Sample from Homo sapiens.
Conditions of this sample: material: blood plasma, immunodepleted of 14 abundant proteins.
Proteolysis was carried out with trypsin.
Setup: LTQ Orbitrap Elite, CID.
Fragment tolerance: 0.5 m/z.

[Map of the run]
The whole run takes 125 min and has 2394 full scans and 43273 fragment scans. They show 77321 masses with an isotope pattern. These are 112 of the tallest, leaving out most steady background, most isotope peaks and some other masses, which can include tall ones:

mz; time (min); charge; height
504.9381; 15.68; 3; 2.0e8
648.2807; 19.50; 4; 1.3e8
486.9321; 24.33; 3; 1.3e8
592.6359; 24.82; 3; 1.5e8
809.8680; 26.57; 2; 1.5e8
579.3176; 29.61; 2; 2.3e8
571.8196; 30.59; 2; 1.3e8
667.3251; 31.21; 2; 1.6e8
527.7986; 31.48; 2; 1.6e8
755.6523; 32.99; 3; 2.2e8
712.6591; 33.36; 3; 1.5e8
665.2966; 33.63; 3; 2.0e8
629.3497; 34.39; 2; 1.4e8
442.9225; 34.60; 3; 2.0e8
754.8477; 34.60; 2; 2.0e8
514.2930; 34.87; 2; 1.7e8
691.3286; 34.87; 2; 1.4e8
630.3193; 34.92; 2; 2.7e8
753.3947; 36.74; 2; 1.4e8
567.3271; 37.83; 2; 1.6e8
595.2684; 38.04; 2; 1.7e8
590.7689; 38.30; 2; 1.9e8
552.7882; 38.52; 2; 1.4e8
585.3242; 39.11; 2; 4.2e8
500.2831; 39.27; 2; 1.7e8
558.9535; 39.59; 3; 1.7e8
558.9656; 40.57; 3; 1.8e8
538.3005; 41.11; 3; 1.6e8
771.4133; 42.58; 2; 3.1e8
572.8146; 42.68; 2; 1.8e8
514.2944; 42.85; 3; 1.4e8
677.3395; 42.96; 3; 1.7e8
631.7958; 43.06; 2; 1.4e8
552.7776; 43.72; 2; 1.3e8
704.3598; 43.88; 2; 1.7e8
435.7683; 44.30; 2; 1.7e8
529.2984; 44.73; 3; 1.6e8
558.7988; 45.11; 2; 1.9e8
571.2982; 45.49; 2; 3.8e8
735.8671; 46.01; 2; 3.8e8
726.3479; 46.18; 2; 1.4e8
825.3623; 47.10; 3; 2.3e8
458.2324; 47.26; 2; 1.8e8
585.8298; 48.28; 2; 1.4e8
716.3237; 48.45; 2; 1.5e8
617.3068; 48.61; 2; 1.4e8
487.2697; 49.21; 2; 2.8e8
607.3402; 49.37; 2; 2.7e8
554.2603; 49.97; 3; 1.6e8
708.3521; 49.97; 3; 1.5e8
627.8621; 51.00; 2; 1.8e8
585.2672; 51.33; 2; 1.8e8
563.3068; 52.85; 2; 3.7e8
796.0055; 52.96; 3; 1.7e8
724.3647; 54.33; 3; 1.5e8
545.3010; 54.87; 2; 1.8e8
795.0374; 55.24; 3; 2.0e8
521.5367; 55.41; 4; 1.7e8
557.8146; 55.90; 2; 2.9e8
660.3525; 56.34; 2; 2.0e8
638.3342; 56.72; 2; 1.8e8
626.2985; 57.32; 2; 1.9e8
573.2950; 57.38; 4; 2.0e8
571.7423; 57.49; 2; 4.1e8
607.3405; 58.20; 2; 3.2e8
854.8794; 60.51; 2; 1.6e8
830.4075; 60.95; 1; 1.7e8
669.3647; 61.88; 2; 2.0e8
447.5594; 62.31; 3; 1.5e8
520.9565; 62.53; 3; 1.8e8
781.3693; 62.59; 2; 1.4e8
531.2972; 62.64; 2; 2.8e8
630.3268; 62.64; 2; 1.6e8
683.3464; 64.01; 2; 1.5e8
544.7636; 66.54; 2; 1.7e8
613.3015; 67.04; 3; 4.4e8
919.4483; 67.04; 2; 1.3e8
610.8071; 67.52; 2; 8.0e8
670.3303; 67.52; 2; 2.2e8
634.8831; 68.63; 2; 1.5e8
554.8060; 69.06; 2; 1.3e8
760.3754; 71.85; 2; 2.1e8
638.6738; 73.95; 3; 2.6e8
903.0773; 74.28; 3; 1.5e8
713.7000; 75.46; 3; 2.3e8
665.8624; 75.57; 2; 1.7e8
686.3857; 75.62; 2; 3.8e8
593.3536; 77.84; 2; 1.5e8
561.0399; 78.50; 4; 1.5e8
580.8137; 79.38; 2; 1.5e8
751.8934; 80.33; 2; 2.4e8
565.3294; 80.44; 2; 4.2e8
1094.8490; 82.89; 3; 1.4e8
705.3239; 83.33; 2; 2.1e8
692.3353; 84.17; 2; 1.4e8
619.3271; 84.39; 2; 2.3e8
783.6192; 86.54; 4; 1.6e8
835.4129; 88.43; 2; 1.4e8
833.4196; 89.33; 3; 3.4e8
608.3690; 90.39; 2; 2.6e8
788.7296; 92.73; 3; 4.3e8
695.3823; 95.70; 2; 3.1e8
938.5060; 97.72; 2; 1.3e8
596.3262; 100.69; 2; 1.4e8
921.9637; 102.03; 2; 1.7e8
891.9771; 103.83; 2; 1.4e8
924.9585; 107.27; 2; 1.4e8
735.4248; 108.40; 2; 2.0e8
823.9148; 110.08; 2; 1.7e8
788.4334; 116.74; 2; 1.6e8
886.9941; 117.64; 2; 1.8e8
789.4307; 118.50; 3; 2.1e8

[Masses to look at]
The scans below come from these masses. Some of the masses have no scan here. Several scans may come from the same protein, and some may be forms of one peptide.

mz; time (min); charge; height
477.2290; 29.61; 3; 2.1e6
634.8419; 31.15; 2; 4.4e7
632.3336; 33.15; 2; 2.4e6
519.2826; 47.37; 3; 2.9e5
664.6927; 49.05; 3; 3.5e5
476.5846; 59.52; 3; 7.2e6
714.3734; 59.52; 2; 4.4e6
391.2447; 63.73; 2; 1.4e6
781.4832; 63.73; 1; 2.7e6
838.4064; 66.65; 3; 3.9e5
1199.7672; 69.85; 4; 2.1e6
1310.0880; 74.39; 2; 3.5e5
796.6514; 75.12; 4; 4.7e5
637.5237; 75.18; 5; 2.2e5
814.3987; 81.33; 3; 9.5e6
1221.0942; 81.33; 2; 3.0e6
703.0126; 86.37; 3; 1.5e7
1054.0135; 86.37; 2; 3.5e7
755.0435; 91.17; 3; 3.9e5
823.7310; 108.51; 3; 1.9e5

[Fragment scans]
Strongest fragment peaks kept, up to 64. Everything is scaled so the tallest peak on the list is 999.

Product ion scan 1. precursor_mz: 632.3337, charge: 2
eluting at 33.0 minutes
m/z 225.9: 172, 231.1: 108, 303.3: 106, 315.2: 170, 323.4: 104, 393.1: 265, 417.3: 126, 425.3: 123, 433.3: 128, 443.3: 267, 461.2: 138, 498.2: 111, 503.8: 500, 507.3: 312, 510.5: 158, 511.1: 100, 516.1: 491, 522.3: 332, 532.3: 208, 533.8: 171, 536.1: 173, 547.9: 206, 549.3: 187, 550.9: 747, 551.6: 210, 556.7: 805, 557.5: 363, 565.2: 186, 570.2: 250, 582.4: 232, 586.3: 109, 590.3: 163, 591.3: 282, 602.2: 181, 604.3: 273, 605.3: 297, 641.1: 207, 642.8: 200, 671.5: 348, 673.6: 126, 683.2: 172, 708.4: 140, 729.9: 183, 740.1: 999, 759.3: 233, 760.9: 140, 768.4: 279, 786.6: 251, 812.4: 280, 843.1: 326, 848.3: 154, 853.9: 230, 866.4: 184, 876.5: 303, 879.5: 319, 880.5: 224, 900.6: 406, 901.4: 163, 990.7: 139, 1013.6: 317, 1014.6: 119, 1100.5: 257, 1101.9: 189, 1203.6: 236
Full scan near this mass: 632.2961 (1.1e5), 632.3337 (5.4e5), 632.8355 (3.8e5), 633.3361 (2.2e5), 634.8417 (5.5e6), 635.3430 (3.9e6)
Peptide: YSLNDDLKPAK 99%
Source protein: Complement C5 (C5, P01031)
Annotation: 315.2 = y3; 425.3 = y4-H2O; 443.3 = y4; 461.2 = b4-NH3; 507.3 = y9 2+; 550.9 = y10 2+; 556.7 = y5; 671.5 = y6; 708.4 = b6; 786.6 = y7; 900.6 = y8; 901.4 = y8 iso1; 1013.6 = y9; 1014.6 = y9 iso1; 1100.5 = y10 or b10-NH3

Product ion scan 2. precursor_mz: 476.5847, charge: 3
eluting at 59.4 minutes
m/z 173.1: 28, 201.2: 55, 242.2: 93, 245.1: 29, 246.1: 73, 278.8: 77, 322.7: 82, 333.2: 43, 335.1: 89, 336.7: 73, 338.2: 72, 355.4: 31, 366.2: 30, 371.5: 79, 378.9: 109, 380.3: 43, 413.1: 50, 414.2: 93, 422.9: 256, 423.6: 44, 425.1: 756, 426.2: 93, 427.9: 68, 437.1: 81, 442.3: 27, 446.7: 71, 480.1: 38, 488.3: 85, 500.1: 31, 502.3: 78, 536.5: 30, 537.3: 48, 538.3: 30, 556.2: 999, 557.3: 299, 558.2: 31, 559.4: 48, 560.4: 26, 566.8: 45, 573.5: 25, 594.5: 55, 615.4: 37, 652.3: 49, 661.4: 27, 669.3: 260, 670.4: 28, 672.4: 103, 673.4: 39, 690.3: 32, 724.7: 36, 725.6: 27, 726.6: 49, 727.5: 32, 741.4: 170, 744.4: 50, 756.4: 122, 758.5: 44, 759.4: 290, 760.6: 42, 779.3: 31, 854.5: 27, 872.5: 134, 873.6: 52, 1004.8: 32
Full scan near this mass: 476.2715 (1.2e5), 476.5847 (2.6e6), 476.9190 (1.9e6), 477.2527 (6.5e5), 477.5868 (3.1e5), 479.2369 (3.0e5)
Peptide: LKEGMLSIMSYR 99%
Source protein: Complement C5 (C5, P01031)
Annotation: 242.2 = b2; 335.1 = y5 2+; 336.7 = b6 2+; 338.2 = y2; 378.9 = y6 2+; 380.3 = b7 2+; 425.1 = y3; 426.2 = y3 iso1; 437.1 = b8 2+; 502.3 = b9 2+; 556.2 = y4; 557.3 = y4 iso1; 559.4 = b5; 669.3 = y5; 670.4 = y5 iso1; 672.4 = b6; 673.4 = b6 iso1; 741.4 = b7-H2O; 756.4 = y6; 759.4 = b7; 760.6 = b7 iso1; 872.5 = b8; 873.6 = b8 iso1

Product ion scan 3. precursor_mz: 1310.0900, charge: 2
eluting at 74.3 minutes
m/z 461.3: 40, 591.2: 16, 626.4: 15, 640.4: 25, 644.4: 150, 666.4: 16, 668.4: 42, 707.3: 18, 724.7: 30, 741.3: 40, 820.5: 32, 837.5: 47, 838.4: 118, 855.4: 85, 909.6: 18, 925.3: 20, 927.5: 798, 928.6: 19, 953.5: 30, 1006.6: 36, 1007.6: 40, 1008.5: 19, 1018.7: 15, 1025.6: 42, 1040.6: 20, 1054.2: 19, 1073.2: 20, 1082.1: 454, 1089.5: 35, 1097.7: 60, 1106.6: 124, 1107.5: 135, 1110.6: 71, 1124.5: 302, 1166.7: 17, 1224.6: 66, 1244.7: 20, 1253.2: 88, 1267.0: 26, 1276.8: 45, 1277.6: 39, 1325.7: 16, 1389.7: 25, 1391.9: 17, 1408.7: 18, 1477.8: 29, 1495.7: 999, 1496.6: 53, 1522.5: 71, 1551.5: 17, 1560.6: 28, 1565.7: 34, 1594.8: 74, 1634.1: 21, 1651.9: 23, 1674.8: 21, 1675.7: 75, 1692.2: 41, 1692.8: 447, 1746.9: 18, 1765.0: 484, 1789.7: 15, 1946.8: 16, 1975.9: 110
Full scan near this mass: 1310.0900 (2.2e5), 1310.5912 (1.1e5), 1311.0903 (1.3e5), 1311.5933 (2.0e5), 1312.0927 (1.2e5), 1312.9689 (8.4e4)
Peptide: unknown

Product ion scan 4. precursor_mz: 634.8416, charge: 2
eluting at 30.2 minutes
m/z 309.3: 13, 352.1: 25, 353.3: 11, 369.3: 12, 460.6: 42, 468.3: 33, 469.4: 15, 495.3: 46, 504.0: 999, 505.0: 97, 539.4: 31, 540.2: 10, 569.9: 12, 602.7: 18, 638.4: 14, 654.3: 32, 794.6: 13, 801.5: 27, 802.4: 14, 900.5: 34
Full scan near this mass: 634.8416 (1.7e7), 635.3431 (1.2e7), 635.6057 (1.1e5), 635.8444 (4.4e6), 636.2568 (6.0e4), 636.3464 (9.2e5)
Peptide: FDPVRGEVPPR 80%; alternatively none of these 20%
Source protein: Hemopexin (HPX, P02790), if the peptide is right
Annotation: 369.3 = y3; 468.3 = y4; 504.0 = y9 2+; 801.5 = b7; 802.4 = b7 iso1; 900.5 = b8

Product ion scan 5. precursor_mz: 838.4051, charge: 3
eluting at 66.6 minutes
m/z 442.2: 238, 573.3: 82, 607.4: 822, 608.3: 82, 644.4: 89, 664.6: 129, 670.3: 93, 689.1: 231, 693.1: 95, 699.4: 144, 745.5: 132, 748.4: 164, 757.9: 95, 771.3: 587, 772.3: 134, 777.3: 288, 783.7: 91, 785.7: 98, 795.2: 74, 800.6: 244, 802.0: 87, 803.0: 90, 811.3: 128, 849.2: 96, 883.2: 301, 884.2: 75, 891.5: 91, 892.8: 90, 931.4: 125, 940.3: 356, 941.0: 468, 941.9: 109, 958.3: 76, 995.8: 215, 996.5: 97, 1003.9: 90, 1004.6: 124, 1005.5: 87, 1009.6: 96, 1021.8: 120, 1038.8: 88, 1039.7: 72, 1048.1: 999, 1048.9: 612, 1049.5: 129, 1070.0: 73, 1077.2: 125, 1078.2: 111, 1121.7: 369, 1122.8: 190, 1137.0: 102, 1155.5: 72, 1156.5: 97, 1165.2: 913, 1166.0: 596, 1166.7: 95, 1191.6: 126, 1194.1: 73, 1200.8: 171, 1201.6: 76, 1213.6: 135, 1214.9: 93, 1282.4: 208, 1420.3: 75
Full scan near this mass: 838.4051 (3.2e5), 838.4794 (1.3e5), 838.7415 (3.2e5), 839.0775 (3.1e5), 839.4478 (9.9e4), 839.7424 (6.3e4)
Peptide: IASFSQN(deam)C(cam)DIYPGKDFVQPPTK 75%; alternatively IASFSQ(deam)NC(cam)DIYPGKDFVQPPTK 20%
The doubt is over which residue is modified.
Source protein: Kininogen-1 (KNG1, P01042)
Annotation, taking the likeliest candidate: 442.2 = y4; 607.4 = y11 2+; 670.3 = y17 3+; 689.1 = y12 2+; 699.4 = b12 2+ or y18 3+; 745.5 = y13 2+; 777.3 = y20 3+; 803.0 = y14 2+; 883.2 = y15 2+; 931.4 = y8; 940.3 = y16 2+; 1004.6 = y17 2+; 1048.1 = y18 2+; 1121.7 = y19 2+; 1165.2 = y20 2+; 1200.8 = y21 2+; 1213.6 = y11

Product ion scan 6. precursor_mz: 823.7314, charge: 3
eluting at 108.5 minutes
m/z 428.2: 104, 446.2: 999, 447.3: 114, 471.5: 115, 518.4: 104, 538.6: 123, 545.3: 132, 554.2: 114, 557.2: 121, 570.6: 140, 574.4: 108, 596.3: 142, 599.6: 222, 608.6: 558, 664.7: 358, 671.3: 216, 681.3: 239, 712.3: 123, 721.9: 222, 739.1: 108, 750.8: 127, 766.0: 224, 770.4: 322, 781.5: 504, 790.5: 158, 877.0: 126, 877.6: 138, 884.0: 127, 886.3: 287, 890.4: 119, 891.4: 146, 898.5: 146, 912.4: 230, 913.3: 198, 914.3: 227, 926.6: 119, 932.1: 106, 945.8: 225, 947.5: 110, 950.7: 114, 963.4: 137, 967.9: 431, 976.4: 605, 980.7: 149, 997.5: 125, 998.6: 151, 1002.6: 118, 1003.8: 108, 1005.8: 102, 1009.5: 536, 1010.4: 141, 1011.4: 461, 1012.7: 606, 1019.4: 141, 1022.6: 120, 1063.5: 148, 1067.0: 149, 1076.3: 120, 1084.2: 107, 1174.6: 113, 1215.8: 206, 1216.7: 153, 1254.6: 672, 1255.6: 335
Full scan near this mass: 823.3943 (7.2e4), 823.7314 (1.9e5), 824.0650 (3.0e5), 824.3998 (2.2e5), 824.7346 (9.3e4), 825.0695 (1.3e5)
Peptide: (fo)-FSDASYQSINIPVTQNMVPSSR 75%; alternatively none of these 25%
Source protein: Complement C5 (C5, P01031), if the peptide is right
Annotation: 446.2 = y4; 447.3 = y4 iso1; 545.3 = y5; 608.6 = y11 2+; 664.7 = y12 2+; 681.3 = b6-H2O; 721.9 = y13 2+; 790.5 = y7; 886.3 = y16 2+ or a8; 914.3 = b8; 967.9 = y17 2+; 1009.5 = b9-H2O; 1010.4 = b9-H2O iso1; 1011.4 = y18 2+; 1012.7 = b18 2+; 1019.4 = y9; 1215.8 = y11; 1216.7 = y11 iso1; 1254.6 = b11; 1255.6 = b11 iso1

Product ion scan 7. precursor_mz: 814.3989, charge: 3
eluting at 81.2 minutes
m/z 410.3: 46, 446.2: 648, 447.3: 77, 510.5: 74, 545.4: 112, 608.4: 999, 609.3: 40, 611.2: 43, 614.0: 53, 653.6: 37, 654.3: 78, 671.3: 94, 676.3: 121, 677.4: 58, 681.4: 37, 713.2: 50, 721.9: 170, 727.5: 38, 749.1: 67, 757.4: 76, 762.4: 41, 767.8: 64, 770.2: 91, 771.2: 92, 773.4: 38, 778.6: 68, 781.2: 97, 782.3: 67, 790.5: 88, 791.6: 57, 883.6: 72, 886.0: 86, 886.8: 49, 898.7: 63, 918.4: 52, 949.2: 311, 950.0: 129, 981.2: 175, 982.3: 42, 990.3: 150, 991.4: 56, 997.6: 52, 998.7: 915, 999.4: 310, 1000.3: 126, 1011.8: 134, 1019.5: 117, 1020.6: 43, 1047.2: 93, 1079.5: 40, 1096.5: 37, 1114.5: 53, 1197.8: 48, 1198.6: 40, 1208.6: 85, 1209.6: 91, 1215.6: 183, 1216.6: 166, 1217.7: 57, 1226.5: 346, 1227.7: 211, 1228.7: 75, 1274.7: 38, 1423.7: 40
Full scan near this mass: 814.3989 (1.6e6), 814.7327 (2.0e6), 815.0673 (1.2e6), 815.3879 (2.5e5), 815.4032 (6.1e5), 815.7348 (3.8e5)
Peptide: FSDASYQSINIPVTQNMVPSSR 90%
Source protein: Complement C5 (C5, P01031)
Annotation: 446.2 = y4; 447.3 = y4 iso1; 545.4 = y5; 608.4 = y11 2+; 671.3 = b6; 676.3 = y6; 677.4 = y6 iso1; 721.9 = y13 2+; 762.4 = b14 2+; 773.4 = y7-NH3; 778.6 = y14 2+; 781.2 = b7-H2O; 790.5 = y7; 791.6 = y7 iso1; 883.6 = b16 2+; 886.0 = y16 2+; 918.4 = y8; 949.2 = b17 2+; 998.7 = b18 2+; 999.4 = b9; 1000.3 = b9 iso1; 1019.5 = y9; 1020.6 = y9 iso1; 1047.2 = b19 2+; 1096.5 = b10-NH3; 1209.6 = b11-NH3; 1215.6 = y11; 1216.6 = y11 iso1; 1226.5 = b11; 1227.7 = b11 iso1

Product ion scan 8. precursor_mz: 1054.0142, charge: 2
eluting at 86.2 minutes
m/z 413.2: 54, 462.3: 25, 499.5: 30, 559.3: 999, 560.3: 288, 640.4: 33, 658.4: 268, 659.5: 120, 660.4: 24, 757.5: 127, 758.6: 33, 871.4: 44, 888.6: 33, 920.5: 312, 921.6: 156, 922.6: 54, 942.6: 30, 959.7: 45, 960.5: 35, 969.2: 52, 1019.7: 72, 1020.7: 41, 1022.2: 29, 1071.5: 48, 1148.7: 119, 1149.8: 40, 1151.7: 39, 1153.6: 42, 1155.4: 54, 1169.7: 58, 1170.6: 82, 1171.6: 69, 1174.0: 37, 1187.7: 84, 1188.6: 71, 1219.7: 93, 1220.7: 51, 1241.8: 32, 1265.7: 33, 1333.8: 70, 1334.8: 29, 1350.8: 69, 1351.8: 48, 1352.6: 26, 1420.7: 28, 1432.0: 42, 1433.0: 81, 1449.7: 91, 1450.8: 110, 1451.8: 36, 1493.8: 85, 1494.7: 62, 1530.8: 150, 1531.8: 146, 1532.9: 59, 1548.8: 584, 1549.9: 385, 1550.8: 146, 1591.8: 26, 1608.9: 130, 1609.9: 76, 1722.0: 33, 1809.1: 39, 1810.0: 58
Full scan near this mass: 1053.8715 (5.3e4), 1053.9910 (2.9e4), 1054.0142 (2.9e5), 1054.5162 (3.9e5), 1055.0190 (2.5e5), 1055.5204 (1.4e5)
Peptide: LGQSLDC(cam)NAEVYVVPWEK 99%
Source protein: Kininogen-1 (KNG1, P01042)
Annotation: 462.3 = y3; 499.5 = b5; 559.3 = y4; 560.3 = y4 iso1; 640.4 = y5-H2O; 658.4 = y5; 659.5 = y5 iso1; 757.5 = y6; 758.6 = y6 iso1; 871.4 = b8-NH3; 920.5 = y7; 921.6 = y7 iso1; 942.6 = b9-NH3; 969.2 = y16 2+; 1019.7 = y8; 1020.7 = y8 iso1; 1071.5 = b10-NH3; 1148.7 = y9; 1149.8 = y9 iso1; 1169.7 = b11-H2O; 1170.6 = b11-NH3; 1171.6 = b11-NH3 iso1; 1187.7 = b11; 1188.6 = b11 iso1; 1219.7 = y10; 1220.7 = y10 iso1; 1333.8 = y11; 1334.8 = y11 iso1; 1350.8 = b12; 1351.8 = b12 iso1; 1449.7 = b13; 1493.8 = y12; 1494.7 = y12 iso1; 1530.8 = b14-H2O; 1548.8 = b14; 1549.9 = b14 iso1; 1591.8 = y13-NH3; 1608.9 = y13; 1609.9 = y13 iso1; 1722.0 = y14

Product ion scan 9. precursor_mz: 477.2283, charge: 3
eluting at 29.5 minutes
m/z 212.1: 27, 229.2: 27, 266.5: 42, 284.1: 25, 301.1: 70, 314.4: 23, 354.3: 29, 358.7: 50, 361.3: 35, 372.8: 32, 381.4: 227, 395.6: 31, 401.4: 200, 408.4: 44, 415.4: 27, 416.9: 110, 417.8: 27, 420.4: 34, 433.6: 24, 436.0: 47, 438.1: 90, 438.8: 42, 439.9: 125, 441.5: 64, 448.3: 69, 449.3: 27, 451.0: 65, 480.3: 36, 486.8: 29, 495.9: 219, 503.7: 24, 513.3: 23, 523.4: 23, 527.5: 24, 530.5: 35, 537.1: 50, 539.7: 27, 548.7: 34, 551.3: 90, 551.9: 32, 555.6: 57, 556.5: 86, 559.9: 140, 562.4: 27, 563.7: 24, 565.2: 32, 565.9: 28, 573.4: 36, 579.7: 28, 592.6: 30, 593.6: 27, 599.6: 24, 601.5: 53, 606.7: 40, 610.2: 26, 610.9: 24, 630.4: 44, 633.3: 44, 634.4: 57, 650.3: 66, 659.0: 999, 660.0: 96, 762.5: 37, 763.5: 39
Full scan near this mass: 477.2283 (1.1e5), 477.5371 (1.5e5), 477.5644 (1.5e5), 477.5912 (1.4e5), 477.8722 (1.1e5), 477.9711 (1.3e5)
Peptide: IDT(-h2o)QDIEASHYR 60%; alternatively IDTQD(-h2o)IEASHYR 15%; alternatively ID(-h2o)TQDIEASHYR 15%
The doubt is over which residue is modified.
Source protein: Complement C5 (C5, P01031)
Annotation, taking the likeliest candidate: 401.4 = y10 3+; 438.1 = y7 2+; 439.9 = y11 3+; 495.9 = y8 2+; 559.9 = y9 2+; 562.4 = y4; 633.3 = y5; 659.0 = y11 2+; 762.5 = y6

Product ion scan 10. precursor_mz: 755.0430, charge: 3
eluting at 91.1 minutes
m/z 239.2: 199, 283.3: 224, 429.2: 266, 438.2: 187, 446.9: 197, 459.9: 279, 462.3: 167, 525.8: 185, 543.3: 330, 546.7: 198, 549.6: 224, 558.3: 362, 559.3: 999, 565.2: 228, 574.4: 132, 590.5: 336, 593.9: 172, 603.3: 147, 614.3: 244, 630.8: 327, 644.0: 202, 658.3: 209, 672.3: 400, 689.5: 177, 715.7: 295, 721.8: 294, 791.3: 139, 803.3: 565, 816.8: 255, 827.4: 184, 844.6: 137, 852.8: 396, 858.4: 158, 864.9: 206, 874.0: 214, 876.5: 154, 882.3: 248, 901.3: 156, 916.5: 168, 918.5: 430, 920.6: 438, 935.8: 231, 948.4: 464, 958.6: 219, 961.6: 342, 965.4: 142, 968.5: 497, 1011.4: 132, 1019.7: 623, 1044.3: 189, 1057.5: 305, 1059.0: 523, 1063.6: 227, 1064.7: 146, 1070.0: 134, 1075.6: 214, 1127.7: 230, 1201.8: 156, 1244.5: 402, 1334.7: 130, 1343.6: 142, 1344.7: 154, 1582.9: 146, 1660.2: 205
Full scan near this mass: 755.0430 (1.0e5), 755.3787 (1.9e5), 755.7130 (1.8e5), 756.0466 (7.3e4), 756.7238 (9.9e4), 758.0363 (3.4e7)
Against scan 8, the neutral mass is about 156.09 Da heavier. Recurring here: that scan's y3, y4, y5, y7 and y8. Moved by the same mass: that scan's b11 to 1343.6 (b12 here).
Peptide: (fo)-KLGQSLDC(cam)NAEVYVVPWEK 75%; alternatively KLGQS(fo)LDC(cam)NAEVYVVPWEK 10%; alternatively none of these 15%
The doubt is over which residue is modified.
Source protein: Kininogen-1 (KNG1, P01042)
Annotation, taking the likeliest candidate: 438.2 = b4-NH3; 462.3 = y3; 558.3 = b10 2+; 559.3 = y4; 658.3 = y5; 672.3 = b12 2+; 803.3 = b14 2+; 852.8 = b15 2+; 901.3 = b16 2+; 920.6 = y7; 1019.7 = y8; 1044.3 = b9; 1059.0 = b18 2+; 1244.5 = b11; 1343.6 = b12

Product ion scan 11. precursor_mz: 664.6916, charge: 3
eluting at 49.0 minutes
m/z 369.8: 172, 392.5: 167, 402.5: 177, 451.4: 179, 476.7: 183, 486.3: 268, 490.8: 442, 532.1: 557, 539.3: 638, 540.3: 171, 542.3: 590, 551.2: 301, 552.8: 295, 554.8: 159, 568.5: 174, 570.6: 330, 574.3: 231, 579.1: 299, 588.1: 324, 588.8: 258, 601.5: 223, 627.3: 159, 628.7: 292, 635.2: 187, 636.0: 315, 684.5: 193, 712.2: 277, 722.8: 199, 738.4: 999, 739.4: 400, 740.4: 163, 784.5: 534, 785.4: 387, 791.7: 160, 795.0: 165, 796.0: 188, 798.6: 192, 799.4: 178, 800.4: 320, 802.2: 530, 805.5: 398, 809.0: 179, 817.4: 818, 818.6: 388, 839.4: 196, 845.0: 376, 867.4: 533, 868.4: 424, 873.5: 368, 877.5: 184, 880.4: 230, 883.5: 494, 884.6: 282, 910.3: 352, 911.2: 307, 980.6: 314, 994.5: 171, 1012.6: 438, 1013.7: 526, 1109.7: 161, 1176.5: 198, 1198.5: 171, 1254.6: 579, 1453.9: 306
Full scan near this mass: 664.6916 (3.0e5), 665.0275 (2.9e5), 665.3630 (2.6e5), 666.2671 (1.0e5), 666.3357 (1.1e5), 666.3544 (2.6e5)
Peptide: RTVNALEVELQ(deam)AQHNLR 55%; alternatively RTVNALEVELQAQ(deam)HNLR 40%
The doubt is over which residue is modified.
Annotation, taking the likeliest candidate: 369.8 = y6 2+; 490.8 = y8 2+; 539.3 = y4; 540.3 = y4 iso1; 542.3 = b5; 579.1 = y15 3+; 738.4 = y6; 739.4 = y6 iso1; 784.5 = b7; 796.0 = b14 2+; 867.4 = y7; 883.5 = b8; 884.6 = b8 iso1; 980.6 = y8; 994.5 = b9-H2O; 1012.6 = b9; 1109.7 = y9; 1254.6 = b11

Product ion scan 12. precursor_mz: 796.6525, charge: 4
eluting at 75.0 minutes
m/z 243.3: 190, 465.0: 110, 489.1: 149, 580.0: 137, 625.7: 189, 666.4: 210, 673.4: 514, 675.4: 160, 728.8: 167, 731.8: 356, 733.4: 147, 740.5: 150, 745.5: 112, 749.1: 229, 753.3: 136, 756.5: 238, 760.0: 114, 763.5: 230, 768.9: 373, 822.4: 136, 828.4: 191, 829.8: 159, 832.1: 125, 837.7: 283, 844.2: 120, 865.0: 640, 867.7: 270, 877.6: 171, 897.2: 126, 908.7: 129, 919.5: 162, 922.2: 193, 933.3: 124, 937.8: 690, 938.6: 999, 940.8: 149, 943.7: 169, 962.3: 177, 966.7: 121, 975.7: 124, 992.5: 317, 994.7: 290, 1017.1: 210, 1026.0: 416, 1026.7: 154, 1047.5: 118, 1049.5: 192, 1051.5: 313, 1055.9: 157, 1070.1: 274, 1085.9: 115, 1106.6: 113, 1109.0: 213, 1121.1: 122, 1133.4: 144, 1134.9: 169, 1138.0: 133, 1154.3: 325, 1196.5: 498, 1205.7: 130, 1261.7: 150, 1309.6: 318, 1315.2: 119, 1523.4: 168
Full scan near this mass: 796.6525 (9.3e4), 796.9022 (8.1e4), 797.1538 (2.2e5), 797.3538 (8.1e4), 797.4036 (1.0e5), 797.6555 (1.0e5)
Peptide: RMPITYDN(deam)GFLFIHTDKPVYTPDQSVK 90%
Source protein: Complement C5 (C5, P01031)
Annotation: 625.7 = y16 3+; 673.4 = y6; 728.8 = b12 2+; 731.8 = y19 3+; 756.5 = y7-H2O; 877.6 = b7; 908.7 = b23 3+; 919.5 = y8-H2O; 937.8 = y16 2+; 962.3 = b16 2+; 992.5 = b8; 994.7 = y17 2+; 1017.1 = b17-H2O 2+; 1026.0 = b17 2+; 1049.5 = b9; 1154.3 = y20 2+; 1196.5 = b10; 1205.7 = b20 2+; 1261.7 = y11; 1309.6 = b11

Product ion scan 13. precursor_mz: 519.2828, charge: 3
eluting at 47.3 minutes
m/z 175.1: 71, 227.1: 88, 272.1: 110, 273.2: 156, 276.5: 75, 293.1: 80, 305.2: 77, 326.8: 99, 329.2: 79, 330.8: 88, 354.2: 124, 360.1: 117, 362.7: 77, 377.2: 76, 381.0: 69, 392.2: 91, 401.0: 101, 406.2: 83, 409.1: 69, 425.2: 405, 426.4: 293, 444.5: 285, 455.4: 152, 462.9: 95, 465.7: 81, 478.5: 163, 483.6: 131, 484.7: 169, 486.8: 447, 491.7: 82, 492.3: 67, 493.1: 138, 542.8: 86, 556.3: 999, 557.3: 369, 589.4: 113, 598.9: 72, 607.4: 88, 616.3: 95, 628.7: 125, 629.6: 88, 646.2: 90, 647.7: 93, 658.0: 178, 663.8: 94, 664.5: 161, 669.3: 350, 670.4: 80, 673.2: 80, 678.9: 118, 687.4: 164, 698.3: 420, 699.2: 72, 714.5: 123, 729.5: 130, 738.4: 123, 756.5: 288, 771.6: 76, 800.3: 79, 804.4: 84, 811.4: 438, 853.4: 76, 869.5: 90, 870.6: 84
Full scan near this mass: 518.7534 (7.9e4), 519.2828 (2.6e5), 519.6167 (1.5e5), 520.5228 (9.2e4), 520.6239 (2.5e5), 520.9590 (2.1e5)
Relative to scan 2, this peptide measures about 128.09 Da heavier. The peaks in common include that scan's y3, y4, y5 and y6. Shifted by that mass, divided by the ion's charge: scan 2's b5 to 687.4 (b6 here), b7 2+ to 444.5 (b8 2+ here).
Peptide: KLKEGMLSIMSYR 99%
Source protein: Complement C5 (C5, P01031)
Annotation: 175.1 = y1; 425.2 = y3; 444.5 = b8 2+; 556.3 = y4; 557.3 = y4 iso1; 658.0 = y11 2+; 669.3 = y5; 687.4 = b6; 714.5 = y12 2+; 756.5 = y6; 869.5 = y7

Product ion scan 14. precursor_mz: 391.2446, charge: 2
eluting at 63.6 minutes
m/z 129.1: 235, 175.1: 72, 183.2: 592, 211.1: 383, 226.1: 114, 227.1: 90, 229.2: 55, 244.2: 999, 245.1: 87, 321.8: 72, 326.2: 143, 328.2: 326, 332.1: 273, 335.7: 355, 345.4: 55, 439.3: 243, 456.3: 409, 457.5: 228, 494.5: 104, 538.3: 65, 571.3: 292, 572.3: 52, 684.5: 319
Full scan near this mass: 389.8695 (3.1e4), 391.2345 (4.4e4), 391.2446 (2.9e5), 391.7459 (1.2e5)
Peptide: PLDLVPK 99%
Source protein: Complement C5 (C5, P01031)
Annotation: 129.1 = y1-H2O; 183.2 = a2; 211.1 = b2; 226.1 = y2-H2O; 244.2 = y2; 326.2 = b3; 439.3 = b4; 456.3 = y4; 538.3 = b5; 571.3 = y5; 572.3 = y5 iso1; 684.5 = y6

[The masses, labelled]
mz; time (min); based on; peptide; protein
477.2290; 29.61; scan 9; IDT(-h2o)QDIEASHYR (site uncertain); C5
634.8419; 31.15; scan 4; FDPVRGEVPPR (uncertain); HPX, if the peptide is right
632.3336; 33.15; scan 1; YSLNDDLKPAK; C5
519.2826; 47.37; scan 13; KLKEGMLSIMSYR; C5
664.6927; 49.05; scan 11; RTVNALEVELQ(deam)AQHNLR (site uncertain); -
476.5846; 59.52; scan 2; LKEGMLSIMSYR; C5
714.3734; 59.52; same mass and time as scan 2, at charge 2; LKEGMLSIMSYR; C5
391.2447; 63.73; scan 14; PLDLVPK; C5
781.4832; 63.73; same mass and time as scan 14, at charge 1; PLDLVPK; C5
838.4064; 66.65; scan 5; IASFSQN(deam)C(cam)DIYPGKDFVQPPTK (site uncertain); KNG1
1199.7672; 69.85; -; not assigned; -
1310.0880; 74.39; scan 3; not assigned; -
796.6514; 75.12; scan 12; RMPITYDN(deam)GFLFIHTDKPVYTPDQSVK; C5
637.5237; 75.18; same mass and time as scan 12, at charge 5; RMPITYDN(deam)GFLFIHTDKPVYTPDQSVK; C5
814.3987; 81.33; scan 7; FSDASYQSINIPVTQNMVPSSR; C5
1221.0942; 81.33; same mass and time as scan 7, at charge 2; FSDASYQSINIPVTQNMVPSSR; C5
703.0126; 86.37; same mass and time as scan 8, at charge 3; LGQSLDC(cam)NAEVYVVPWEK; KNG1
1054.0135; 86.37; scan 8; LGQSLDC(cam)NAEVYVVPWEK; KNG1
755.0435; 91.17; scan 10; (fo)-KLGQSLDC(cam)NAEVYVVPWEK (site uncertain); KNG1
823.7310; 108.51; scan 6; (fo)-FSDASYQSINIPVTQNMVPSSR (uncertain); C5, if the peptide is right

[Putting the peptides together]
- Scans 1, 2, 7, 9, 12, 13 and 14: 7 peptides of Complement C5 (C5, P01031). These scans cover residues 116-142, 146-156, 518-539, 964-970, 1048-1060 and 1381-1392 of its 1676 residues. Scan 6 may belong here too.
- Scans 5, 8 and 10: 3 peptides of Kininogen-1 (KNG1, P01042). These scans cover residues 241-262 and 344-362 of its 644 residues.